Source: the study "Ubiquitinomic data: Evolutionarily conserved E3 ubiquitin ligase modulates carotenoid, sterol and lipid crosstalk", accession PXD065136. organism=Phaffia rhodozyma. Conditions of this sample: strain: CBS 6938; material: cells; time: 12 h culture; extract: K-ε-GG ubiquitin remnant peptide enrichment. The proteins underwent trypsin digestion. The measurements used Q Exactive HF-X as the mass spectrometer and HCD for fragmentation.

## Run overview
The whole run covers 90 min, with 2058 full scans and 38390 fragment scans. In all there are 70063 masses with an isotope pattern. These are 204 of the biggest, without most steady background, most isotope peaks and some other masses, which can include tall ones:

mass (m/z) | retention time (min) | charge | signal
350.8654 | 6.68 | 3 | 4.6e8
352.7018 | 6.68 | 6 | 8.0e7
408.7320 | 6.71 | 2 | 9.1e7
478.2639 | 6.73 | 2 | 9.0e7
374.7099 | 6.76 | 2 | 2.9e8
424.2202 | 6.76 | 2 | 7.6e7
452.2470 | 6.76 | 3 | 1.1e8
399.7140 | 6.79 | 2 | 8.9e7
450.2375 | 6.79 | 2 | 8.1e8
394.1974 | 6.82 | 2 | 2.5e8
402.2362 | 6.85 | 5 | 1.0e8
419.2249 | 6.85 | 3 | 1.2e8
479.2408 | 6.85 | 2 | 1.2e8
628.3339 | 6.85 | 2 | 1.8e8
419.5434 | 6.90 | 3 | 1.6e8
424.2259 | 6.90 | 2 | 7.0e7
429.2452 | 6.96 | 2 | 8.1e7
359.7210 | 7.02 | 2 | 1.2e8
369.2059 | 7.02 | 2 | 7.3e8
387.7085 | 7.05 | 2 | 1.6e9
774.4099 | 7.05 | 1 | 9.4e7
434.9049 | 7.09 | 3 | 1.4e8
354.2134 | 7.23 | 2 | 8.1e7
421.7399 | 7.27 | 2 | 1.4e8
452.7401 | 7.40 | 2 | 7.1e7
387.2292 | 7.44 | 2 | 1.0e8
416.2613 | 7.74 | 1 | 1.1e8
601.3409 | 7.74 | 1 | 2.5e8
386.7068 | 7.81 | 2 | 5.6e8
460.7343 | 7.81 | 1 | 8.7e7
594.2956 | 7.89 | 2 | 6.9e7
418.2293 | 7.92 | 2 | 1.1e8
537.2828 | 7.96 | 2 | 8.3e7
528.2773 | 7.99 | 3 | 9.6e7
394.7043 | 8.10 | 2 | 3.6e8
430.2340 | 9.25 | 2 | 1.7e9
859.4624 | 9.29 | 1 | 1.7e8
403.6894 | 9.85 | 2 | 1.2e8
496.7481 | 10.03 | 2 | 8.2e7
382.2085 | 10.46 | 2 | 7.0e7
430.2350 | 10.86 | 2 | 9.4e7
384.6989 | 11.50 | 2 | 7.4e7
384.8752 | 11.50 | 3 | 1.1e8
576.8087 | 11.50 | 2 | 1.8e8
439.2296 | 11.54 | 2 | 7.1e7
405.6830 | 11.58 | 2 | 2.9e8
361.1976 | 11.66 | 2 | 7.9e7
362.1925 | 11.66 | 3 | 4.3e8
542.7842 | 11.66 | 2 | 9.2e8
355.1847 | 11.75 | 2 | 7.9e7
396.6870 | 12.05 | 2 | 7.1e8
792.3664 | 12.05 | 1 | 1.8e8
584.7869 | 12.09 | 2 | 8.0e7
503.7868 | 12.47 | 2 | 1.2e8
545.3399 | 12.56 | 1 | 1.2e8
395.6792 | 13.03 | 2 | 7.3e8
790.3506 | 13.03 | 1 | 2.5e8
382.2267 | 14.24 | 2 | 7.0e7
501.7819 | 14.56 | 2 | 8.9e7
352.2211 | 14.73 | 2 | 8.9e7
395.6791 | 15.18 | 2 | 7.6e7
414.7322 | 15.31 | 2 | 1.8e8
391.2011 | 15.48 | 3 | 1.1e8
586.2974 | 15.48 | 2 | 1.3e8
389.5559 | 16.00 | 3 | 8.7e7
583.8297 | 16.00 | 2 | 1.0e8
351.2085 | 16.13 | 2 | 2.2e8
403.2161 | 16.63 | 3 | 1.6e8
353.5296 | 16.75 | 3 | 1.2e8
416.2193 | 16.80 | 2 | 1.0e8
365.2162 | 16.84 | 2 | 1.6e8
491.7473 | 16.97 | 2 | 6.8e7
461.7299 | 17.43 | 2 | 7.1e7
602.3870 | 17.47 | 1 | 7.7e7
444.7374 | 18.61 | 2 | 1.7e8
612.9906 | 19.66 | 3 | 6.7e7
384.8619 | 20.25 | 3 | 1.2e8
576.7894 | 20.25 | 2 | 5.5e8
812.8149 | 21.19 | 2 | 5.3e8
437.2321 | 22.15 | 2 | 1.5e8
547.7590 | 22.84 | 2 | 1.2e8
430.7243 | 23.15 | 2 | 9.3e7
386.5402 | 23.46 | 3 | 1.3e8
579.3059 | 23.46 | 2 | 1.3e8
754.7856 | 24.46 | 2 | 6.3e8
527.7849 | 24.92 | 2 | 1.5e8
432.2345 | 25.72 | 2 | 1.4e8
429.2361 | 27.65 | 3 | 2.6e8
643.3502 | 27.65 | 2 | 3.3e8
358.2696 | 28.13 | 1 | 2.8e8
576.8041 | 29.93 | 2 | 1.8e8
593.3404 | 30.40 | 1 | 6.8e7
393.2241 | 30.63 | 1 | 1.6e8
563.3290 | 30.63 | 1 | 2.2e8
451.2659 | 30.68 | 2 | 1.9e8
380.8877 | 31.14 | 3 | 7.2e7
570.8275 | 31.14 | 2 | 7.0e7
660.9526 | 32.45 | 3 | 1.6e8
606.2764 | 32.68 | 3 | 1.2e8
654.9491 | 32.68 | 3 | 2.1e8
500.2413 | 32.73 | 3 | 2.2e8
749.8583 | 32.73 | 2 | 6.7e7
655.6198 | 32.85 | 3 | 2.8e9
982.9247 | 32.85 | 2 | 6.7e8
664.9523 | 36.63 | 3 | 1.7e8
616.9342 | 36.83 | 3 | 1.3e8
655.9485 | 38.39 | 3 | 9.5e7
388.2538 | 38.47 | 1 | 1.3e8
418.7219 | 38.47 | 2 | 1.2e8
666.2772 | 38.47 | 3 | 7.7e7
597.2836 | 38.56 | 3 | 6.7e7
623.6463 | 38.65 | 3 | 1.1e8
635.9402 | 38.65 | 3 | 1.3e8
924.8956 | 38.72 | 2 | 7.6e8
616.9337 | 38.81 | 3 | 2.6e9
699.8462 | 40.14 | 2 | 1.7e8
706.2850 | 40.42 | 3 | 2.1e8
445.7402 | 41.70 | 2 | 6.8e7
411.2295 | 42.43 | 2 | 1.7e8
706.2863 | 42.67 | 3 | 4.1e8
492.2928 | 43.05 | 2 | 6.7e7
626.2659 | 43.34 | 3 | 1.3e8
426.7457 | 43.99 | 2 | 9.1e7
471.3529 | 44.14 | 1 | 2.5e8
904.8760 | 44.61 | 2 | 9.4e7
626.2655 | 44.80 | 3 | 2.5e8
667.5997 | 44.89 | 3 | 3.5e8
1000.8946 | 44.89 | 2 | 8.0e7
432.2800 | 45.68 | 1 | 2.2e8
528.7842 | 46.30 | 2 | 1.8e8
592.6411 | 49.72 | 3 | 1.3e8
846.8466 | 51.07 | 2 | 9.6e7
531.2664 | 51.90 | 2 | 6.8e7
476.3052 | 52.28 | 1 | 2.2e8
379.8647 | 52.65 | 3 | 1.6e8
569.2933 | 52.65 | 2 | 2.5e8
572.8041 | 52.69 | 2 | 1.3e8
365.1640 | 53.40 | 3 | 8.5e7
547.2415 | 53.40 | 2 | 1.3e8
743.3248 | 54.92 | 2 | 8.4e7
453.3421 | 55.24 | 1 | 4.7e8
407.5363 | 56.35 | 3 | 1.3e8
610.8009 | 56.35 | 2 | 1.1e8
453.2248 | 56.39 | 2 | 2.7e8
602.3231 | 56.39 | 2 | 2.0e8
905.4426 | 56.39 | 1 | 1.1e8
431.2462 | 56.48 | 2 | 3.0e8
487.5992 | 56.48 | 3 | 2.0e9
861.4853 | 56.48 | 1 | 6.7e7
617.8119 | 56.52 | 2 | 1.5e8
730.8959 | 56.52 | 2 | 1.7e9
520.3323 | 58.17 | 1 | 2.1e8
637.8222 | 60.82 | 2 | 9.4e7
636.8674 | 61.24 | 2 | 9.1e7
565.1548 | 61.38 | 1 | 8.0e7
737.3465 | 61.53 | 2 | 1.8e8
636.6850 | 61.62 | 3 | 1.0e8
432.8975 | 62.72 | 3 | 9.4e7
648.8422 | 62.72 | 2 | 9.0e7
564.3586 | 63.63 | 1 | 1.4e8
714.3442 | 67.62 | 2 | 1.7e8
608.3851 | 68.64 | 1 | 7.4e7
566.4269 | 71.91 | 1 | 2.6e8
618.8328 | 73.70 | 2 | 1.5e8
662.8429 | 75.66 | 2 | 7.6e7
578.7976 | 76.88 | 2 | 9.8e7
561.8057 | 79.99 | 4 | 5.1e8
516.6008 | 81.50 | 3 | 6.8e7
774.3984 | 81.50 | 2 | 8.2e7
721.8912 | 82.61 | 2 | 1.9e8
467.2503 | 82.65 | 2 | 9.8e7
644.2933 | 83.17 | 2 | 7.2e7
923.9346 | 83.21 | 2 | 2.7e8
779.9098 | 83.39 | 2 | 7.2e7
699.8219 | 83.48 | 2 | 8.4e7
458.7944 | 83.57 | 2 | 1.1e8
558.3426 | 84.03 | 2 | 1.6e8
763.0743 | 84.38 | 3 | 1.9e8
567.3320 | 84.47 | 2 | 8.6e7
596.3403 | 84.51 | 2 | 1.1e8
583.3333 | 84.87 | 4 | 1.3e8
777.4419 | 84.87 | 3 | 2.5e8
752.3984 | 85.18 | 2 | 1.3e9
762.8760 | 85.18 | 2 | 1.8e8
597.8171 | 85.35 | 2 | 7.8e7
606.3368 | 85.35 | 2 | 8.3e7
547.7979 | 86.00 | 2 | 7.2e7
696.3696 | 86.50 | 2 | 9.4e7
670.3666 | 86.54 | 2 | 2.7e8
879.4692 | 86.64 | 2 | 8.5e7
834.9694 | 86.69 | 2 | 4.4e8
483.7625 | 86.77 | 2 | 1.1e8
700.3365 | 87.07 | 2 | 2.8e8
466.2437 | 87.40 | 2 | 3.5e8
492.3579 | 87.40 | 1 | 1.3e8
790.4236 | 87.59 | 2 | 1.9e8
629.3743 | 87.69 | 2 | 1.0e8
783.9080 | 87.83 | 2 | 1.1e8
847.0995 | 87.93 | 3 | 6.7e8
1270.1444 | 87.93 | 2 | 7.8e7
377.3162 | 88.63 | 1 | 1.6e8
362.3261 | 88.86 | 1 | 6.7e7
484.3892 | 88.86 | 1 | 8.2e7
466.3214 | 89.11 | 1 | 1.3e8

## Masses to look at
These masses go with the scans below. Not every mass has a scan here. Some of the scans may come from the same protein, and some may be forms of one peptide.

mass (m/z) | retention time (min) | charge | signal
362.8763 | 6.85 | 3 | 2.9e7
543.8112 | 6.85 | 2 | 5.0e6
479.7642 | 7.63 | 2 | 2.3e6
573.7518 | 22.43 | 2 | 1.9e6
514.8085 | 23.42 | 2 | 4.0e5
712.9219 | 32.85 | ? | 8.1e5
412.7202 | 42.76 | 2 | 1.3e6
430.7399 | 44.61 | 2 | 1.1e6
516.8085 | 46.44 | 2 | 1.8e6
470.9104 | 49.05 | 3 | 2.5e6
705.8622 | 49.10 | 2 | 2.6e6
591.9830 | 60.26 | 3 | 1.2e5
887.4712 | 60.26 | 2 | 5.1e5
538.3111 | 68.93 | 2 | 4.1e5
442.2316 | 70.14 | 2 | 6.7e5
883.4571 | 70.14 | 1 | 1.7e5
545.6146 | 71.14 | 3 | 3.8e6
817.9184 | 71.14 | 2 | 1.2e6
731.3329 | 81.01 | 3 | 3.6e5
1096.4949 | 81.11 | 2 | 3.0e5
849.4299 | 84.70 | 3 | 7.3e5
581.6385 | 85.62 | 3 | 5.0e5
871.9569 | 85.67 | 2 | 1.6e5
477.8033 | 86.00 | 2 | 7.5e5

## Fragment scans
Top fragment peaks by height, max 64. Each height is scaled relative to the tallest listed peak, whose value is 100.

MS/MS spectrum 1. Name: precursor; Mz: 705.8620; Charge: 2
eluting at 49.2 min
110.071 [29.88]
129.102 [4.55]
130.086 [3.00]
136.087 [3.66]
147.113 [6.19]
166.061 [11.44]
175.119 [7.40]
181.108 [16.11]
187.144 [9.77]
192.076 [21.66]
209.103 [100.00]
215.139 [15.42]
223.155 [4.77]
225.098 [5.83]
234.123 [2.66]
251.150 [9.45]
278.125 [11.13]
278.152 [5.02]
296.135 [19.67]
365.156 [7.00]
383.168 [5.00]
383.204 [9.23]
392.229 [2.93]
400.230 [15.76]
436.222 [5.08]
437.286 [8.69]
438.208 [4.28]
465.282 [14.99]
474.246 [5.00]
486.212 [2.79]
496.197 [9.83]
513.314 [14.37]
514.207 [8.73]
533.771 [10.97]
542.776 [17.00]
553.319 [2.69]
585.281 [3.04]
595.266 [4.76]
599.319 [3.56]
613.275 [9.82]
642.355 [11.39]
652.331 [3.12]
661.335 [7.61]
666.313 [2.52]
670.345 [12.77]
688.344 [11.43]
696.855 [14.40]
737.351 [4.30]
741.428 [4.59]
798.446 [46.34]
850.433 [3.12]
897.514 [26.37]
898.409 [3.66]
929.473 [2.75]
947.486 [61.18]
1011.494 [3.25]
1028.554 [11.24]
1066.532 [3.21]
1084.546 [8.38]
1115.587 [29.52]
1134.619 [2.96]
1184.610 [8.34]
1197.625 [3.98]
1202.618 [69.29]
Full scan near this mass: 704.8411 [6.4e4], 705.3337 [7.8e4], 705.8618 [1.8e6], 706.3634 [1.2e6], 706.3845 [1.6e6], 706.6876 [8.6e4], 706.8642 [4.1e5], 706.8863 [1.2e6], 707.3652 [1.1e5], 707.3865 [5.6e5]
Rank 1: AHSSMVGVELPQR
Estimated confidence: 0.99
Other candidates: none in contention
Peaks accounted for:
110.071	immonium H
175.119	y1+
181.108	a2+
209.103	b2+
225.098	int(HS)
278.125	b3-H2O+
296.135	b3+
365.156	b4-H2O+
383.168	b4+
383.204	y3-NH3+
400.230	y3+
486.212	a5+
496.197	b5-H2O+
513.314	y4+
514.207	b5+
585.281	a6+
595.266	b6-H2O+
613.275	b6+
642.355	y5+
661.335	y12-H2O++
670.345	y12++
696.855	precursor-H2O++
741.428	y6+
798.446	y7+
897.514	y8+
898.409	b9+
1011.494	b10+
1028.554	y9+
1115.587	y10+
1184.610	y11-H2O+
1202.618	y11+
Likely also present: TIIHPLATESAMK (2+, m/z 706.38): y1+ 147.113, b2+ 215.139, y2+ 278.152, y4+ 436.222, b4+ 465.282, y6+ 666.313, y7+ 737.351, y8+ 850.433, y9+ 947.486, y10+ 1084.546, b11+ 1134.619, y11+ 1197.625

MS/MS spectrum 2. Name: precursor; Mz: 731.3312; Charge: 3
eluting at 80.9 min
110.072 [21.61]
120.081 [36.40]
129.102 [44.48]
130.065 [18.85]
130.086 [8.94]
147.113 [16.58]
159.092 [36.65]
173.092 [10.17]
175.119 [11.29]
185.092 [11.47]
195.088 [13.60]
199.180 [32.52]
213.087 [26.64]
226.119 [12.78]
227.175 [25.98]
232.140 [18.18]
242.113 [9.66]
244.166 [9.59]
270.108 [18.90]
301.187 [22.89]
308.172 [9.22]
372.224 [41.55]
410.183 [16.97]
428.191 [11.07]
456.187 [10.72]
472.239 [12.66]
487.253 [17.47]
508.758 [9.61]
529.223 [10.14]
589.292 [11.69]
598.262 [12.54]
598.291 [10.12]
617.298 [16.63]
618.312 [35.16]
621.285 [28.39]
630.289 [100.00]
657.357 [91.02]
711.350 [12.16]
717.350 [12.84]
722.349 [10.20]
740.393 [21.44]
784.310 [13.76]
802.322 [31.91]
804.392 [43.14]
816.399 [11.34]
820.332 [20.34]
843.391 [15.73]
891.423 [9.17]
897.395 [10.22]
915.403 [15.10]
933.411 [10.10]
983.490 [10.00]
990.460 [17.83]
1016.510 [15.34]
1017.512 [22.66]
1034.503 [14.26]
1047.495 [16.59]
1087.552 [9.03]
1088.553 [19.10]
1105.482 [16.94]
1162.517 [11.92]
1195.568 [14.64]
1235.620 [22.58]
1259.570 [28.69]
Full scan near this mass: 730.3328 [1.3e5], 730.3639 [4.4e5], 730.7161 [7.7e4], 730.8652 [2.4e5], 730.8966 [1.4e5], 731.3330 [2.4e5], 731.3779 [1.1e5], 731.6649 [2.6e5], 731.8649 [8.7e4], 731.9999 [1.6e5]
Rank 1: TGTATDSEGIPDGWM[Oxidation]GLDAGPK
Estimated confidence: 0.99
Other candidates: none in contention
Peaks accounted for:
129.102	y1-H2O+
130.086	y1-NH3+
147.113	y1+
159.092	immonium W
173.092	int(TA)
185.092	int(PD-CO)
213.087	int(PD)
226.119	int(AGP)
242.113	b3-H2O+
244.166	y2+
270.108	int(PDG)
301.187	y3+
372.224	y4+
456.187	int(PDGW)
487.253	y5+
529.223	b6-H2O+
598.291	y12-CH4SO++
621.285	y12-H2O++
630.289	y12++
657.357	y7+
740.393	y8-CH4SO+
802.322	b9-H2O+
804.392	y8+
820.332	b9+
915.403	b10-H2O+
933.411	b10+
983.490	y10-CH4SO+
1047.495	y10+
1162.517	y11+
1195.568	y12-CH4SO+
1259.570	y12+

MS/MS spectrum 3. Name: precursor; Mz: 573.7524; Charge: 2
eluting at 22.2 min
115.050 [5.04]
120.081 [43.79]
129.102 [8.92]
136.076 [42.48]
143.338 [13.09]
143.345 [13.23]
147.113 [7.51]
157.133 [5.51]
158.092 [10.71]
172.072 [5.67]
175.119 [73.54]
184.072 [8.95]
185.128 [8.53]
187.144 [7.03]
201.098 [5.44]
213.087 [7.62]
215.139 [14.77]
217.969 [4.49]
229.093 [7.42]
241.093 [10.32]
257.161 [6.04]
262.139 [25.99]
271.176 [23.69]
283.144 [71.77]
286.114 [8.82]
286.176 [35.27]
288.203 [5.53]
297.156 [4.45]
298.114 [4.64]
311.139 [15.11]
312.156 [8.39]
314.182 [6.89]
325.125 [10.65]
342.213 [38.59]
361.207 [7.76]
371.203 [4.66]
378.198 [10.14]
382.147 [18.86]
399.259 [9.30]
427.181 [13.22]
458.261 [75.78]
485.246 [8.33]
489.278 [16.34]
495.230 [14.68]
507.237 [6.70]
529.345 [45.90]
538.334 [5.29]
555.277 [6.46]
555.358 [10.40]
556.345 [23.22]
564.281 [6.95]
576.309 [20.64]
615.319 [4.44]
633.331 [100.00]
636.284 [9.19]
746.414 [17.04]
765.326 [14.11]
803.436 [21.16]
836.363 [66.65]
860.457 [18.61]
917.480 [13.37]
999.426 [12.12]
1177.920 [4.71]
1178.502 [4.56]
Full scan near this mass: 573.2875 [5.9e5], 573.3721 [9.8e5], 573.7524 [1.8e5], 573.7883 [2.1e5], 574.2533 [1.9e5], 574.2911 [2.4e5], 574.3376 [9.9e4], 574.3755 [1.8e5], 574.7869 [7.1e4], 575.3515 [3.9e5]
Rank 1: FYAEEEGSSK
Estimated confidence: 0.99
Other candidates: none in contention
Peaks accounted for:
120.081	immonium F
129.102	y1-H2O+
136.076	immonium Y
147.113	y1+
283.144	a2+
311.139	b2+
378.198	y4+
507.237	y5+
636.284	y6+
765.326	y7+
836.363	y8+
999.426	y9+

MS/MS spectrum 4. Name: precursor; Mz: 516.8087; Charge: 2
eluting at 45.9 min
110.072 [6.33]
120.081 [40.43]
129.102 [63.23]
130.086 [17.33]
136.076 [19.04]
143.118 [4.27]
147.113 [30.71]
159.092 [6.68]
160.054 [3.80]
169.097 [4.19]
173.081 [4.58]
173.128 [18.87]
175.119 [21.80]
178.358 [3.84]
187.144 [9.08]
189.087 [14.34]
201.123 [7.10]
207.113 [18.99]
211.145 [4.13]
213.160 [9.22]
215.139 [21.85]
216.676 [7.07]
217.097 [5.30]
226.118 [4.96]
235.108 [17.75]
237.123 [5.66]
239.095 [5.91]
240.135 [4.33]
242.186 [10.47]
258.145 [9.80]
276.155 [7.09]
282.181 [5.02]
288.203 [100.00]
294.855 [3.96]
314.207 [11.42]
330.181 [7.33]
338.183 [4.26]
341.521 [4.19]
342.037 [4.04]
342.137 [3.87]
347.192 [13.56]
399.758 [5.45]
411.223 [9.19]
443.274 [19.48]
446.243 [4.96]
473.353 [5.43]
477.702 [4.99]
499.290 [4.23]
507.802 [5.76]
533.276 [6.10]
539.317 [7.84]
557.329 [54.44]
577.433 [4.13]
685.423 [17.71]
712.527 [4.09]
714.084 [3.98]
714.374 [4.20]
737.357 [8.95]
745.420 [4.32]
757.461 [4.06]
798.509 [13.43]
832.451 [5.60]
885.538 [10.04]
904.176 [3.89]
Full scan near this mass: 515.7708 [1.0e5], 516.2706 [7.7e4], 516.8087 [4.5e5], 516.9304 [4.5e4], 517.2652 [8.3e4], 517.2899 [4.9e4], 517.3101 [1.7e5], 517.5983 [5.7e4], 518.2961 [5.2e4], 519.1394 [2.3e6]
Rank 1: FSLKPIAEK
Estimated confidence: 0.99
Other candidates: none in contention
Peaks accounted for:
120.081	immonium F
129.102	y1-H2O+
130.086	y1-NH3+
147.113	y1+
207.113	a2+
217.097	b2-H2O+
235.108	b2+
258.145	y2-H2O+
276.155	y2+
282.181	int(PIA)
330.181	b3-H2O+
347.192	y3+
399.758	y7++
411.223	int(PIAE)
443.274	y8++
507.802	precursor-H2O++
539.317	y5-H2O+
557.329	y5+
685.423	y6+
757.461	b7+
798.509	y7+
885.538	y8+

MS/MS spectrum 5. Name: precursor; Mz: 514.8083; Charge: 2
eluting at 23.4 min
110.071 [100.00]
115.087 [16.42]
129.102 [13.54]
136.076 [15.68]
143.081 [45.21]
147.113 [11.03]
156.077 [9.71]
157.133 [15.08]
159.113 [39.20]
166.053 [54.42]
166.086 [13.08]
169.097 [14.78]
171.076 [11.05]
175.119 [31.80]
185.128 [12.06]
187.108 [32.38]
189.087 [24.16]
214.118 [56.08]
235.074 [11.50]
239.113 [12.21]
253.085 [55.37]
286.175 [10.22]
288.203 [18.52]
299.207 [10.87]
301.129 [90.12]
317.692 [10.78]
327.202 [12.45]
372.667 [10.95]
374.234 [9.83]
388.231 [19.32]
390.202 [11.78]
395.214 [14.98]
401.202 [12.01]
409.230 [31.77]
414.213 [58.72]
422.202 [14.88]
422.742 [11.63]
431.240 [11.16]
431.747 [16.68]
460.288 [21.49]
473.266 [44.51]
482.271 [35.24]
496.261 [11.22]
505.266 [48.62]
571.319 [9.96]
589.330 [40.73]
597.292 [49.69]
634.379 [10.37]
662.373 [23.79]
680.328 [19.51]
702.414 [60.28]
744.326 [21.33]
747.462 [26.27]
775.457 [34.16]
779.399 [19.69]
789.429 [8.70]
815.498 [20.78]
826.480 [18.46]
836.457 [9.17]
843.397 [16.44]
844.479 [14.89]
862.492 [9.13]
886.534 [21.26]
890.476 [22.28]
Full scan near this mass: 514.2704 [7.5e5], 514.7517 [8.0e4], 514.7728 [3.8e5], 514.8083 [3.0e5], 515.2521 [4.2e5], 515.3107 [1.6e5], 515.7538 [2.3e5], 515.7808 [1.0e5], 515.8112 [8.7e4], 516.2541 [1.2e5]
Rank 1: AAALLEK[GG]AK
Estimated confidence: 0.99
Other candidates: none in contention
Peaks accounted for:
115.087	a2+
129.102	y1-H2O+
143.081	b2+
147.113	y1+
214.118	b3+
299.207	a4+
327.202	b4+
460.288	y3+
571.319	y4-H2O+
589.330	y4+
702.414	y5+
815.498	y6+
886.534	y7+
Likely also present: SVVM[Oxidation]GMPHR (2+, m/z 515.25): y1+ 175.119, b2+ 187.108, b3+ 286.175, y3+ 409.230, y5+ 597.292, y6+ 744.326, y7+ 843.397

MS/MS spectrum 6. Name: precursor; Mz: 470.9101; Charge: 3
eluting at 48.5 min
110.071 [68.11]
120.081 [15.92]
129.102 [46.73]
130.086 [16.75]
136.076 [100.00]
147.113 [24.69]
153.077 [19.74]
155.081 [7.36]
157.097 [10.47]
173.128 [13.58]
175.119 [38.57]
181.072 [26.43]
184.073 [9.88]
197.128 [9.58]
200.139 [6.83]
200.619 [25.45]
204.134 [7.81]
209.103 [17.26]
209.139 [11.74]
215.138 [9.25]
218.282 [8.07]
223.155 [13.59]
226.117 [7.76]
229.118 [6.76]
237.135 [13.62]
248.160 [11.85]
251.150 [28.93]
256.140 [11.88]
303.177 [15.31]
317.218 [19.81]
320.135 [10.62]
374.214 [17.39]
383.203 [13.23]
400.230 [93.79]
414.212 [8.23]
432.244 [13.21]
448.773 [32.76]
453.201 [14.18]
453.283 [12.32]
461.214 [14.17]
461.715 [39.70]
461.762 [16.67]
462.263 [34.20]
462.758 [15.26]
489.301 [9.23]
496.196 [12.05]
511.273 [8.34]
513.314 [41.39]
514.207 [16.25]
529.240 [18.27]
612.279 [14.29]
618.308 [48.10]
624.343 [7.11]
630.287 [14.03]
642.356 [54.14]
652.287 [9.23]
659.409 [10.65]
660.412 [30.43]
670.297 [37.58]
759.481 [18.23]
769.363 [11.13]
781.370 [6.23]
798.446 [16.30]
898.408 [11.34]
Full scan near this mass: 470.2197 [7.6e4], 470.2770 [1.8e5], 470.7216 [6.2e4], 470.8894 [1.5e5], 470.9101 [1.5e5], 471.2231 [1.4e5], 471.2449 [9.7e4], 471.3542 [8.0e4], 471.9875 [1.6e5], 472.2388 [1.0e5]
The same neutral mass as scan 1, at another charge. Recurring here: scan 1's b2+, b5+, b9+, y1+, y3+, y4+, y5+ and y7+.
Rank 1: AHSSMVGVELPQR
Estimated confidence: 0.99
Other candidates: none in contention
Peaks accounted for:
110.071	immonium H
175.119	y1+
200.619	y3++
209.103	b2+
303.177	y2+
383.203	y3-NH3+
400.230	y3+
496.196	b5-H2O+
513.314	y4+
514.207	b5+
624.343	y5-H2O+
642.356	y5+
652.287	b7-H2O+
670.297	b7+
769.363	b8+
798.446	y7+
898.408	b9+

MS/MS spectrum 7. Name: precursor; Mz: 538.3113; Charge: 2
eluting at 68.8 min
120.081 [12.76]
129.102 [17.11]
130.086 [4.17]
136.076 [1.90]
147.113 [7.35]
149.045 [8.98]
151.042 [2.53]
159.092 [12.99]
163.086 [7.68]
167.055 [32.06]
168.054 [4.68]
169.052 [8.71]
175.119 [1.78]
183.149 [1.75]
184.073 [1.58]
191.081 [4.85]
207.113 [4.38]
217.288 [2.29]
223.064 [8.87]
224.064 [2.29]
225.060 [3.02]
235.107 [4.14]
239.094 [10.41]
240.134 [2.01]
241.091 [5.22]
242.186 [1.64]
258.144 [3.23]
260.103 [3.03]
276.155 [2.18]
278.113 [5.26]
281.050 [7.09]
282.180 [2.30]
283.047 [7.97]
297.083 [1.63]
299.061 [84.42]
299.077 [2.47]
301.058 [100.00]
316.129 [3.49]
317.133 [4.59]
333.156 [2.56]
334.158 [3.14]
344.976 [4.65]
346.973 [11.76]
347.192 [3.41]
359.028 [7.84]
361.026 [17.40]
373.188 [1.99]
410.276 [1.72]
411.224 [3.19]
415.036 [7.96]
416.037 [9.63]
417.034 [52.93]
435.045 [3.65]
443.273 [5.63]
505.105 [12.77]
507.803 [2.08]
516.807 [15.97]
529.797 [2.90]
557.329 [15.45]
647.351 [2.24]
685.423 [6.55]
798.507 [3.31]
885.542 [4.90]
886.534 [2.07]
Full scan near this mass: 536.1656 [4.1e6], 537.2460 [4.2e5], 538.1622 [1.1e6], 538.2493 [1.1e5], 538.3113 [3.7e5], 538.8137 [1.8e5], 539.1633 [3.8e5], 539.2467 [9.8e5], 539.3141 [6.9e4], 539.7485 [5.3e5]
Relative to scan 4, this peptide measures about 43.01 Da heavier. Shared peaks include scan 4's y1+, y2+, y3+, y5+, y6+, y7+, y8+ and y8++. Shifted by that mass: scan 4's b2+ to 278.113.
Rank 1: [Carbamyl]-FSLKPIAEK
Estimated confidence: 0.70
Other candidates: none in contention
Peaks accounted for:
120.081	immonium F
129.102	y1-H2O+
130.086	y1-NH3+
147.113	y1+
163.086	a1+
191.081	b1+
258.144	y2-H2O+
260.103	b2-H2O+
276.155	y2+
278.113	b2+
347.192	y3+
373.188	b3-H2O+
443.273	y8++
529.797	precursor-NH3++
557.329	y5+
685.423	y6+
798.507	y7+
885.542	y8+

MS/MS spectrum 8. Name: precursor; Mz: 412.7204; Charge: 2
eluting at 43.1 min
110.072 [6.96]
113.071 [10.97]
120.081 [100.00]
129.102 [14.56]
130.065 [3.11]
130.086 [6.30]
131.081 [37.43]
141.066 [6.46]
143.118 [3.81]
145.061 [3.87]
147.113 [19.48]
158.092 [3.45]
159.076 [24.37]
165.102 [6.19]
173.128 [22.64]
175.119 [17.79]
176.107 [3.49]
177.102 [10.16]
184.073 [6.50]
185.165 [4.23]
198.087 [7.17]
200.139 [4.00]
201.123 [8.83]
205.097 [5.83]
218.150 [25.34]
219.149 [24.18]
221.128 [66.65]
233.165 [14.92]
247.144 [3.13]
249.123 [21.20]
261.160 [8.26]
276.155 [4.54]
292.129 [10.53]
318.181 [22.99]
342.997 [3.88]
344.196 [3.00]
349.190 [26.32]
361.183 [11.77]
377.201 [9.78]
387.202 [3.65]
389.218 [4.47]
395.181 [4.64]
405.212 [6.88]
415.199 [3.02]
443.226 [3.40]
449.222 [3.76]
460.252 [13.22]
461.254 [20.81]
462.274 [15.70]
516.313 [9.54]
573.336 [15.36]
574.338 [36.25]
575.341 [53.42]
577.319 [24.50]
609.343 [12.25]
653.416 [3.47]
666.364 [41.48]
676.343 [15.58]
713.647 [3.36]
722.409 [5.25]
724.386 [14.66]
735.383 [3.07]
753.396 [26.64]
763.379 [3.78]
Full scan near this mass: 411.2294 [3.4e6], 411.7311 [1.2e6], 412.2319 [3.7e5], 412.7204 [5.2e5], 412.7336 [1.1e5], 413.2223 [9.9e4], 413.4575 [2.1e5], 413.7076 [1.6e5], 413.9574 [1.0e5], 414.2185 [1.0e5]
Rank 1: ASGFLMAK
Estimated confidence: 0.99
Other candidates: none in contention
Peaks accounted for:
120.081	immonium F
129.102	y1-H2O+
130.086	y1-NH3+
131.081	a2+
141.066	b2-H2O+
147.113	y1+
159.076	b2+
198.087	b3-H2O+
200.139	y2-H2O+
201.123	y2-NH3+
218.150	y2+
292.129	int(SGF)
318.181	int(GFL)
349.190	y3+
377.201	y7++
405.212	int(SGFL)
449.222	int(GFLM)
462.274	y4+
609.343	y5+
666.364	y6+
735.383	y7-H2O+
753.396	y7+

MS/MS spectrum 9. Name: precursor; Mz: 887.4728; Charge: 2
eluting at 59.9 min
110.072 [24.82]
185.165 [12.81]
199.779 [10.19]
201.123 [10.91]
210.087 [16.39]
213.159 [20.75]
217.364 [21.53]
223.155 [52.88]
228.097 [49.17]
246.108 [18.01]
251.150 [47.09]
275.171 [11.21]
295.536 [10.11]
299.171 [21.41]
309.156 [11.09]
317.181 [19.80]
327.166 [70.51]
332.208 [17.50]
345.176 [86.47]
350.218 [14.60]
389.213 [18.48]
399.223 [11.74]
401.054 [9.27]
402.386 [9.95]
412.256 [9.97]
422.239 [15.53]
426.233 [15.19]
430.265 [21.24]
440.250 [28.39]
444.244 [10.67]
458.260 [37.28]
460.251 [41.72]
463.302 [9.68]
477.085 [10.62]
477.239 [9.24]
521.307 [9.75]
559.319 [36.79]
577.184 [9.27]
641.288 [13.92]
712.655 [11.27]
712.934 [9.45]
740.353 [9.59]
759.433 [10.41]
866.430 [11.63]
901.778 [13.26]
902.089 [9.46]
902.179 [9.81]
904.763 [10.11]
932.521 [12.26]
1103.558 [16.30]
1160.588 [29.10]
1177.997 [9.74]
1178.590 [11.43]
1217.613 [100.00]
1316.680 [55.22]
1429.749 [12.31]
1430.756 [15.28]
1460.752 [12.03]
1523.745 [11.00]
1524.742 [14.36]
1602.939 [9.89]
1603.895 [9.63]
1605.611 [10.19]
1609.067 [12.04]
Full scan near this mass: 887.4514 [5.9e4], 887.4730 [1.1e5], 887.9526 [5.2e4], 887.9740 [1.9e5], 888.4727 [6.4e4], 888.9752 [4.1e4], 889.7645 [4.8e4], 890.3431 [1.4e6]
Rank 1: GSTVIVGGGDTATVVANAGK
Estimated confidence: 0.99
Other candidates: none in contention
Peaks accounted for:
185.165	int(VI-CO)
201.123	int(TV)
213.159	int(VI)
228.097	b3-H2O+
246.108	b3+
275.171	y3+
317.181	a4+
327.166	b4-H2O+
345.176	b4+
389.213	y4+
430.265	a5+
440.250	b5-H2O+
458.260	b5+
460.251	y5+
559.319	y6+
759.433	y8+
1103.558	y12+
1160.588	y13+
1217.613	y14+
1316.680	y15+

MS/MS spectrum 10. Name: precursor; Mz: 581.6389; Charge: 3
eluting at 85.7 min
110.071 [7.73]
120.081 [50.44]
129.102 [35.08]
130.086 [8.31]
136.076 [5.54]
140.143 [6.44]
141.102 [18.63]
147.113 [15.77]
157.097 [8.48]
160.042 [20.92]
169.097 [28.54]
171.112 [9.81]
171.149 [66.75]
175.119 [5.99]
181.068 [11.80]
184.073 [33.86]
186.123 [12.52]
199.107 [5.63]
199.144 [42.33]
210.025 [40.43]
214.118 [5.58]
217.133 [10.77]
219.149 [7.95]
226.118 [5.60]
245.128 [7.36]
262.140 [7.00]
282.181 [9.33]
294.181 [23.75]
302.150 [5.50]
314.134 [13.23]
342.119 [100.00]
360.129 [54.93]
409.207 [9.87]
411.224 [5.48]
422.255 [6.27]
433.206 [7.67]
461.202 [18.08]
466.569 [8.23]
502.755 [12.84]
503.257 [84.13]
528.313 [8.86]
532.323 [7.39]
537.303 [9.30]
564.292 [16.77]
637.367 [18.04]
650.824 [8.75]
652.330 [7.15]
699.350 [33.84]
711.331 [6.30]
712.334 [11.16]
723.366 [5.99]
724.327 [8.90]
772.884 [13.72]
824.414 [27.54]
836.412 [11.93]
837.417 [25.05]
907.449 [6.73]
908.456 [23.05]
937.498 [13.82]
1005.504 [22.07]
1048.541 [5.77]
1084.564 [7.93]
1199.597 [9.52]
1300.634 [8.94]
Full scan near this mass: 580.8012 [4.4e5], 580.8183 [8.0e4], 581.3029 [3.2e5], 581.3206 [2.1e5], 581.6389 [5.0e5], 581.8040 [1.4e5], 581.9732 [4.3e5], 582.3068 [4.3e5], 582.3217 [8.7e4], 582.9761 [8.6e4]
Rank 1: VVFPTDFITADKFDK
Estimated confidence: 0.99
Other candidates: none in contention
Peaks accounted for:
120.081	immonium F
129.102	y1-H2O+
130.086	y1-NH3+
147.113	y1+
171.149	a2+
199.144	b2+
262.140	y2+
314.134	int(PTD)
409.207	y3+
461.202	int(FPTD)
466.569	y12+++
537.303	y4+
650.824	y11++
652.330	y5+
699.350	y12++
723.366	y6+
772.884	y13++
824.414	y7+
937.498	y8+
1084.564	y9+
1199.597	y10+
1300.634	y11+

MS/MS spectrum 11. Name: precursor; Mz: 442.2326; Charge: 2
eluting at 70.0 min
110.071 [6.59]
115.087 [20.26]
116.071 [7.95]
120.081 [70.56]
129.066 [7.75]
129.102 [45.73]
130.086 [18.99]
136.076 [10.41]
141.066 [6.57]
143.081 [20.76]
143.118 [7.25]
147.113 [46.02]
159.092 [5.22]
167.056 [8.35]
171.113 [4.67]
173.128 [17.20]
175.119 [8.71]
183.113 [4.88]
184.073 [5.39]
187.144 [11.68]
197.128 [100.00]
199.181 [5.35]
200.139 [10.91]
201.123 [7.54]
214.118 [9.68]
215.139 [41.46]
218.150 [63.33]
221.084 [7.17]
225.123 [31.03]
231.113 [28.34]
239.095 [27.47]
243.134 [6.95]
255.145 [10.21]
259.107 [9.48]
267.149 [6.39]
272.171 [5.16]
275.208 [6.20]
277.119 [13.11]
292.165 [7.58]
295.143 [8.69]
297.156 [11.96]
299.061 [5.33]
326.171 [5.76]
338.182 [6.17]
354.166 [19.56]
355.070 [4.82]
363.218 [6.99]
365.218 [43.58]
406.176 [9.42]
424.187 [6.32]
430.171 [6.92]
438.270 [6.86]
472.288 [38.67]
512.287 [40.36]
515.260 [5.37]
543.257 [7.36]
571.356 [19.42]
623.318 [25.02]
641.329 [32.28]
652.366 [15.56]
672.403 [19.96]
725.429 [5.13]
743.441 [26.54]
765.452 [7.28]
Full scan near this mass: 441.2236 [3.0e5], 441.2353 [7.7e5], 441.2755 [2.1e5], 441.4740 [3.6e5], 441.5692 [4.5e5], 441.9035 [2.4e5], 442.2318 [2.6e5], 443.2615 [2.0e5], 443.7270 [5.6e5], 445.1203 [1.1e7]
Rank 1: ELEFFAK
Estimated confidence: 0.99
Other candidates: none in contention
Peaks accounted for:
120.081	immonium F
129.102	y1-H2O+
130.086	y1-NH3+
147.113	y1+
200.139	y2-H2O+
201.123	y2-NH3+
215.139	a2+
218.150	y2+
225.123	b2-H2O+
243.134	b2+
354.166	b3-H2O+
365.218	y3+
406.176	int(EFF-H2O)
424.187	int(EFF)
512.287	y4+
623.318	y5-H2O+
641.329	y5+

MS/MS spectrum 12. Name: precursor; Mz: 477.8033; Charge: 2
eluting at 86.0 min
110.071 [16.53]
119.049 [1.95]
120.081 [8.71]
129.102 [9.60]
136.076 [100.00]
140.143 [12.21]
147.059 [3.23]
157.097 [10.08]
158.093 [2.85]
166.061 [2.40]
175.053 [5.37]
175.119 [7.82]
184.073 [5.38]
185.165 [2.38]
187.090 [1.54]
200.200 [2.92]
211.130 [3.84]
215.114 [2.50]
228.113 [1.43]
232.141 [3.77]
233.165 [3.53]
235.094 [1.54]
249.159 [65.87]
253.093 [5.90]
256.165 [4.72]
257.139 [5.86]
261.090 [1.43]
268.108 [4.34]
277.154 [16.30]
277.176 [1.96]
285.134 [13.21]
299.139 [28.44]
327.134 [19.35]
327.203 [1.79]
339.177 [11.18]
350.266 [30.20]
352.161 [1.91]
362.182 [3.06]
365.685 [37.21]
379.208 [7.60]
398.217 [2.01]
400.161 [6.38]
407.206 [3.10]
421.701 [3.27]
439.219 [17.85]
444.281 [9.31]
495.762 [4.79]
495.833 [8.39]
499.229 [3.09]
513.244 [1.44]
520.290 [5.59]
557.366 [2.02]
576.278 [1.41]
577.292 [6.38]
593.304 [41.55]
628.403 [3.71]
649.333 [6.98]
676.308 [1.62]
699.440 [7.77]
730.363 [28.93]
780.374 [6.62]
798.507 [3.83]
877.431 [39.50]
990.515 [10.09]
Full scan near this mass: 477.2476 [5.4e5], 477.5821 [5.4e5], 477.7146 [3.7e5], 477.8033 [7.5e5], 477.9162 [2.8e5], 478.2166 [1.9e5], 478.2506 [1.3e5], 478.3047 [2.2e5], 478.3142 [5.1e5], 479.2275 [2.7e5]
Rank 1: [Carbamyl]-IVAALPTVK
Estimated confidence: 0.40
Other candidates: none in contention
Peaks accounted for:
129.102	a1+
157.097	b1+
256.165	b2+
327.203	b3+
444.281	y4+
557.366	y5+
628.403	y6+
699.440	y7+
798.507	y8+

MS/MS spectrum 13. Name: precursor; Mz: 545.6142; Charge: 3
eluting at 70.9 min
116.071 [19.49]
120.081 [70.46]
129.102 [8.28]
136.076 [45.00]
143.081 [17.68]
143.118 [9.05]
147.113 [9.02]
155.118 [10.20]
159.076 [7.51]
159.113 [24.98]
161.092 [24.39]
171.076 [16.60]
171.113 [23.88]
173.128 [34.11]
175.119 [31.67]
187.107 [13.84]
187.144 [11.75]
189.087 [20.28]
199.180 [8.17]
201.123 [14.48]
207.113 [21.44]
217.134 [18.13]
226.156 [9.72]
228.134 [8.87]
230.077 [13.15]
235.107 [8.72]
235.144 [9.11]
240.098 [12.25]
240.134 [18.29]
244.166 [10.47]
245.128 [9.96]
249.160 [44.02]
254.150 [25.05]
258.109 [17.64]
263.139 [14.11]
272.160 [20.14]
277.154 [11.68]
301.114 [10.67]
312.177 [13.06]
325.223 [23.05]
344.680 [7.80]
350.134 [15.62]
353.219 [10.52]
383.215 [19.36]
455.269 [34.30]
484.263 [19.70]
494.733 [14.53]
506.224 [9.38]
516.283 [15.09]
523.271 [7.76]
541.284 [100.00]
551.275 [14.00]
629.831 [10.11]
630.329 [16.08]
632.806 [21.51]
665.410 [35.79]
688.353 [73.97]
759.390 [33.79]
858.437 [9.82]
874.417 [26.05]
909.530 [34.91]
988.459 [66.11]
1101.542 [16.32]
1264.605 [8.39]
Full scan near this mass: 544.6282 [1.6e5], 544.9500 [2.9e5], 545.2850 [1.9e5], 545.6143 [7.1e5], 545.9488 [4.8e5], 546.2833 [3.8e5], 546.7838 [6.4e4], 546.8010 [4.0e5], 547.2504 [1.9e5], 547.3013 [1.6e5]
Rank 1: LGTVYINDAFGTAHR
Estimated confidence: 0.99
Other candidates: none in contention
Peaks accounted for:
120.081	immonium F
136.076	immonium Y
143.118	a2+
159.076	int(GT)
171.113	b2+
173.128	int(TV-CO)
175.119	y1+
201.123	int(TV)
228.134	int(IN)
230.077	int(ND)
235.144	int(VY-CO)
244.166	a3+
249.160	int(YI-CO)
254.150	b3-H2O+
263.139	int(VY)
272.160	b3+
277.154	int(YI)
301.114	int(NDA)
312.177	y2+
344.680	y6++
353.219	b4-H2O+
383.215	y3+
484.263	y4+
494.733	y9++
506.224	int(YIND)
516.283	b5-H2O+
523.271	y5-H2O+
541.284	y5+
551.275	y10++
632.806	y11++
688.353	y6+
759.390	y7+
858.437	b8-H2O+
874.417	y8+
988.459	y9+
1101.542	y10+
1264.605	y11+

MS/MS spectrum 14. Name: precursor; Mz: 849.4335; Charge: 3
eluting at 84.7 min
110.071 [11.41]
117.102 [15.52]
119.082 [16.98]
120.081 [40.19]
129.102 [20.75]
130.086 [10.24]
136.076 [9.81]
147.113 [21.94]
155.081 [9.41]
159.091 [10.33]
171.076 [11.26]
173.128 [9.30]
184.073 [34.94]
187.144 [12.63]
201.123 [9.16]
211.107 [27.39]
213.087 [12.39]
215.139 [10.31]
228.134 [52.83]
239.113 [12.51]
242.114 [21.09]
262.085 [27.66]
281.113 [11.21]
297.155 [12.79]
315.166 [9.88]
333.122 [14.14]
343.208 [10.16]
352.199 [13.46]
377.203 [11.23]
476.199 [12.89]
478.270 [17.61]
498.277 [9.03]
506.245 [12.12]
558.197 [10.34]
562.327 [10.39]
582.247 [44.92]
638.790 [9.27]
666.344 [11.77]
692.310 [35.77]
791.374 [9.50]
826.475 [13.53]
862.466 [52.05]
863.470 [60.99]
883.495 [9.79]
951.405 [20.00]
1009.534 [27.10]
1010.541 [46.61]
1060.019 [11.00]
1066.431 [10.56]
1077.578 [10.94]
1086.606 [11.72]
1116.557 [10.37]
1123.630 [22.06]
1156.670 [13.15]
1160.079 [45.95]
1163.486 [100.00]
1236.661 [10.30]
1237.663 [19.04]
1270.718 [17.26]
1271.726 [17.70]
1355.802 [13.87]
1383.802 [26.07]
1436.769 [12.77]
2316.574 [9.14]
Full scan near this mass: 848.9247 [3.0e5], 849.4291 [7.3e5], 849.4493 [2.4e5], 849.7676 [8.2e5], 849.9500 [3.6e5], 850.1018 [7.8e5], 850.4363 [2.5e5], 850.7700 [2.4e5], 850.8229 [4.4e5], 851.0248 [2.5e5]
Rank 1: VQSLLERPVTFLPDC[Carbamidomethyl]VGEETEK
Estimated confidence: 0.99
Other candidates: none in contention
Peaks accounted for:
120.081	immonium F
129.102	y1-H2O+
130.086	y1-NH3+
147.113	y1+
173.128	int(SL-CO)
201.123	int(SL)
211.107	b2-NH3+
213.087	int(PD)
228.134	b2+
297.155	b3-H2O+
315.166	b3+
377.203	y3+
506.245	y4+
562.327	b10++
582.247	y10++
638.790	y11++
692.310	y6+
791.374	y7+
826.475	b7+
951.405	y8+
1060.019	y18++
1066.431	y9+
1116.557	y19++
1160.079	y20++
1163.486	y10+
1270.718	b11+
1271.726	b11+ M+1
1355.802	a12+
1383.802	b12+

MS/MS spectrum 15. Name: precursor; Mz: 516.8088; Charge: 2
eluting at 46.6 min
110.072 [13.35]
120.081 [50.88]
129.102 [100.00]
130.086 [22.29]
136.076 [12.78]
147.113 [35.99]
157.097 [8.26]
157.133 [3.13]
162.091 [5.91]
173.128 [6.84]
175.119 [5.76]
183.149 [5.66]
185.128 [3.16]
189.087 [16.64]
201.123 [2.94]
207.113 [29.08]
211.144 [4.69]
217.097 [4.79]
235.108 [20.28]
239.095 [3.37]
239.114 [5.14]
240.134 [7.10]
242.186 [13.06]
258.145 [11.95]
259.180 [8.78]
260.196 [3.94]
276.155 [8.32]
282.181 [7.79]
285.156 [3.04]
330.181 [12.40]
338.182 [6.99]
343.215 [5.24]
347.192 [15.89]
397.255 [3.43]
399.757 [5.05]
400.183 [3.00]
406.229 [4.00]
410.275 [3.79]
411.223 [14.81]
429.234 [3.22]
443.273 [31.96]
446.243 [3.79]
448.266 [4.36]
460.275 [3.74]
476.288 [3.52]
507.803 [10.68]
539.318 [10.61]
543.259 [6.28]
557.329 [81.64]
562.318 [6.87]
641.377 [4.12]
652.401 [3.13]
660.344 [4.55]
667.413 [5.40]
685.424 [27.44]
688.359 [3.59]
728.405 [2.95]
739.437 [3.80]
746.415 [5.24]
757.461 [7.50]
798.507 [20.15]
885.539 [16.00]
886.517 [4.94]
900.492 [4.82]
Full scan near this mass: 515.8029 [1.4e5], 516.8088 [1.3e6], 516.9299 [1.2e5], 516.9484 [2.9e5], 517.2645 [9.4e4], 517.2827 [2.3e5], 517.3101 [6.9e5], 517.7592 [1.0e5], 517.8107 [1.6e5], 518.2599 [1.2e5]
Same precursor as scan 4. Shared peaks include that scan's y2+, y3+, y5+, y6+, y7+, y7++, y8+ and y8++.
Rank 1: FSLKPIAEK
Estimated confidence: 0.99
Other candidates: none in contention
Peaks accounted for:
120.081	immonium F
129.102	y1-H2O+
130.086	y1-NH3+
147.113	y1+
157.133	int(IA-CO)
173.128	int(SL-CO)
183.149	int(PI-CO)
185.128	int(IA)
201.123	int(SL)
207.113	a2+
211.144	int(PI)
217.097	b2-H2O+
235.108	b2+
242.186	int(LK)
258.145	y2-H2O+
276.155	y2+
282.181	int(PIA)
330.181	b3-H2O+
343.215	y6++
347.192	y3+
399.757	y7++
410.275	int(KPIA)
411.223	int(PIAE)
443.273	y8++
460.275	y4+
476.288	b4+
507.803	precursor-H2O++
539.318	y5-H2O+
557.329	y5+
667.413	y6-H2O+
685.424	y6+
757.461	b7+
798.507	y7+
885.539	y8+

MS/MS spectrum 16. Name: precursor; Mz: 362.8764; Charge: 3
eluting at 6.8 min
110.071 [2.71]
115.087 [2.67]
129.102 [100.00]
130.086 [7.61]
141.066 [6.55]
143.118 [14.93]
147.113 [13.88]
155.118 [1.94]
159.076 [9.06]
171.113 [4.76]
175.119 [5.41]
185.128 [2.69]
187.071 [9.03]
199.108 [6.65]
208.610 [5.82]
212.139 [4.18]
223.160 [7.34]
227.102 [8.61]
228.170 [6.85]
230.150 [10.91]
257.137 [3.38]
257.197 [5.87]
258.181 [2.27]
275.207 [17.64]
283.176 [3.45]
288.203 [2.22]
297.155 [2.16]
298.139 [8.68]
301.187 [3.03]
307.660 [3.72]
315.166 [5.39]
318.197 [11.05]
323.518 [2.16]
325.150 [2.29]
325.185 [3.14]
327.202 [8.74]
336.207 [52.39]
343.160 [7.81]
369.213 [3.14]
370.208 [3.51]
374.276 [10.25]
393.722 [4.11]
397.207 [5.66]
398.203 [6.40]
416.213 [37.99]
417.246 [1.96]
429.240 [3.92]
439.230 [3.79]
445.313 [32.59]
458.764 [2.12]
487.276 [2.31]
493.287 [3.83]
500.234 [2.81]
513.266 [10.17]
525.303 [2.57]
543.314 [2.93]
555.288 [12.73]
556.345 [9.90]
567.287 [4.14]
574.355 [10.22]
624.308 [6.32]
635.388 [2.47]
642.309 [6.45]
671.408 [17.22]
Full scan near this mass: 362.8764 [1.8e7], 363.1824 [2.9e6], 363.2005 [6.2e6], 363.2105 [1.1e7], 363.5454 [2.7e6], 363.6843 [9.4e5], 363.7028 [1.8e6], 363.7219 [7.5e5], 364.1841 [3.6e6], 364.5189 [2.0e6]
Rank 1: TKADPEAVKK
Estimated confidence: 0.99
Other candidates: none in contention
Peaks accounted for:
129.102	y1-H2O+
130.086	y1-NH3+
143.118	int(AV-CO)
147.113	y1+
159.076	int(AD-CO)
171.113	int(AV)
187.071	int(AD)
199.108	int(PE-CO)
208.610	b4++
212.139	b2-H2O+
223.160	y4++
227.102	int(PE)
228.170	int(VK)
230.150	b2+
257.137	b5++
257.197	y2-H2O+
258.181	y2-NH3+
275.207	y2+
283.176	b3-H2O+
298.139	int(PEA)
301.187	b3+
315.166	int(KAD)
327.202	y6-H2O++
336.207	y6++
374.276	y3+
393.722	y7++
397.207	int(PEAV)
398.203	b4-H2O+
416.213	b4+
429.240	y8++
445.313	y4+
493.287	y9++
513.266	b5+
525.303	int(PEAVK)
556.345	y5-H2O+
574.355	y5+
642.309	b6+
671.408	y6+

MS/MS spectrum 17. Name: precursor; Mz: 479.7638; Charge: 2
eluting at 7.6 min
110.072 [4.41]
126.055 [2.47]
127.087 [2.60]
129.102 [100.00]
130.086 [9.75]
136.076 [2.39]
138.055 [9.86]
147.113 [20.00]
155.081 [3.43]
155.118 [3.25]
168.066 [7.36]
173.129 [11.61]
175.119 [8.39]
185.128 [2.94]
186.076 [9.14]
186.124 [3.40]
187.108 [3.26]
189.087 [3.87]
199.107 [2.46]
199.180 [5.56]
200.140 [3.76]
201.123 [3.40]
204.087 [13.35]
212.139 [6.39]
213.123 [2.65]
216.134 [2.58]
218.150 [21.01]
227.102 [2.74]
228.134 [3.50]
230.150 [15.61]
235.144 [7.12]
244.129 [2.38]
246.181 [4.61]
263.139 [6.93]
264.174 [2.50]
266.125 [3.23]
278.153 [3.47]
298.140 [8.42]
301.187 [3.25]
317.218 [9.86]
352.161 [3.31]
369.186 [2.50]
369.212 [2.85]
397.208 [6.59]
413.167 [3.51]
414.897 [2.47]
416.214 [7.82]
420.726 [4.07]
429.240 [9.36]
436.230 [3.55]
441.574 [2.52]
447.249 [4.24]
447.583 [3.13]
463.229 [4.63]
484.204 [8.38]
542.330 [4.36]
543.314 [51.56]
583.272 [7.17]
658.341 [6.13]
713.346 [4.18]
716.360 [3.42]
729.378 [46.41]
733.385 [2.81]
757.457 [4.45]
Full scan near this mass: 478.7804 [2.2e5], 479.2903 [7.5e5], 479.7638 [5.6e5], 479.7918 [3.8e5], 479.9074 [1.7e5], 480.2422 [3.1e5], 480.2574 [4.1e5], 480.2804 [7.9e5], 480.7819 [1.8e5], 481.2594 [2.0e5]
Relative to scan 16, the neutral mass is about 128.09 Da lighter. The peaks in common include scan 16's b2+, b3+, b4+ and y1+. Moved by the same mass, divided by the ion's charge: scan 16's y3+ to 246.181 (y2+ here), y4+ to 317.218 (y3+ here), y6+ to 543.314 (y5+ here), y9++ to 429.240 (y8++ here).
Rank 1: TKADPEAVK
Estimated confidence: 0.99
Other candidates: none in contention
Peaks accounted for:
129.102	y1-H2O+
130.086	y1-NH3+
147.113	y1+
212.139	b2-H2O+
213.123	b2-NH3+
230.150	b2+
246.181	y2+
298.140	int(PEA)
301.187	b3+
317.218	y3+
397.208	int(PEAV)
413.167	int(ADPE)
416.214	b4+
420.726	y8-NH3++
429.240	y8++
543.314	y5+
658.341	y6+
713.346	b7+
729.378	y7+

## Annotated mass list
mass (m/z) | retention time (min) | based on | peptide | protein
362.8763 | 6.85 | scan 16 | TKADPEAVKK | Phosphoglycerate kinase (A0A0F7SEK8)
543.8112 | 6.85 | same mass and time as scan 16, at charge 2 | TKADPEAVKK | Phosphoglycerate kinase (A0A0F7SEK8)
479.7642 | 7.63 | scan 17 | TKADPEAVK | Phosphoglycerate kinase (A0A0F7SEK8)
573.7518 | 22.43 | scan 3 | FYAEEEGSSK | Phosphoglycerate kinase (A0A0F7SEK8)
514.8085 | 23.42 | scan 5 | AAALLEK[GG]AK | Phosphoglycerate kinase (A0A0F7SEK8)
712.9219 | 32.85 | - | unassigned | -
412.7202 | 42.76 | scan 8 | ASGFLMAK | Phosphoglycerate kinase (A0A0F7SEK8)
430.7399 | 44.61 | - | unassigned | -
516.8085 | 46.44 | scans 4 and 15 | FSLKPIAEK | Phosphoglycerate kinase (A0A0F7SEK8)
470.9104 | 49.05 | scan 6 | AHSSMVGVELPQR | Phosphoglycerate kinase (A0A0F7SEK8)
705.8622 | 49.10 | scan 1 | AHSSMVGVELPQR | Phosphoglycerate kinase (A0A0F7SEK8)
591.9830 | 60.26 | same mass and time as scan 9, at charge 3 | GSTVIVGGGDTATVVANAGK | Phosphoglycerate kinase (A0A0F7SEK8)
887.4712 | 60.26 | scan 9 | GSTVIVGGGDTATVVANAGK | Phosphoglycerate kinase (A0A0F7SEK8)
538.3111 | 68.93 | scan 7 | [Carbamyl]-FSLKPIAEK (uncertain) | Phosphoglycerate kinase (A0A0F7SEK8), if the peptide is right
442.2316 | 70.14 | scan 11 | ELEFFAK | Phosphoglycerate kinase (A0A0F7SEK8)
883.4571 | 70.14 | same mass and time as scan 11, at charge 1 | ELEFFAK | Phosphoglycerate kinase (A0A0F7SEK8)
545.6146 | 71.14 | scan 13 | LGTVYINDAFGTAHR | Phosphoglycerate kinase (A0A0F7SEK8)
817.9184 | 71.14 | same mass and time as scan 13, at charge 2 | LGTVYINDAFGTAHR | Phosphoglycerate kinase (A0A0F7SEK8)
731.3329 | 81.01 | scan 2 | TGTATDSEGIPDGWM[Oxidation]GLDAGPK | Phosphoglycerate kinase (A0A0F7SEK8)
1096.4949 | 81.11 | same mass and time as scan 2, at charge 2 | TGTATDSEGIPDGWM[Oxidation]GLDAGPK | Phosphoglycerate kinase (A0A0F7SEK8)
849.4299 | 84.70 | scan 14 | VQSLLERPVTFLPDC[Carbamidomethyl]VGEETEK | Phosphoglycerate kinase (A0A0F7SEK8)
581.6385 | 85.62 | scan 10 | VVFPTDFITADKFDK | Phosphoglycerate kinase (A0A0F7SEK8)
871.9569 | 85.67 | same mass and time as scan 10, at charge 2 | VVFPTDFITADKFDK | Phosphoglycerate kinase (A0A0F7SEK8)
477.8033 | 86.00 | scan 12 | [Carbamyl]-IVAALPTVK (only a guess) | Phosphoglycerate kinase (A0A0F7SEK8), if the peptide is right

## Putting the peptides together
- Scans 1, 2, 3, 4, 5, 6, 8, 9, 10, 11, 13, 14, 15, 16 and 17: 13 peptides of Phosphoglycerate kinase (A0A0F7SEK8, Phaffia rhodozyma). These scans cover residues 77-107, 125-134, 141-150, 158-200, 267-275, 281-295, 299-320 and 367-386 of its 419 residues. Scans 7 and 12 may belong here too.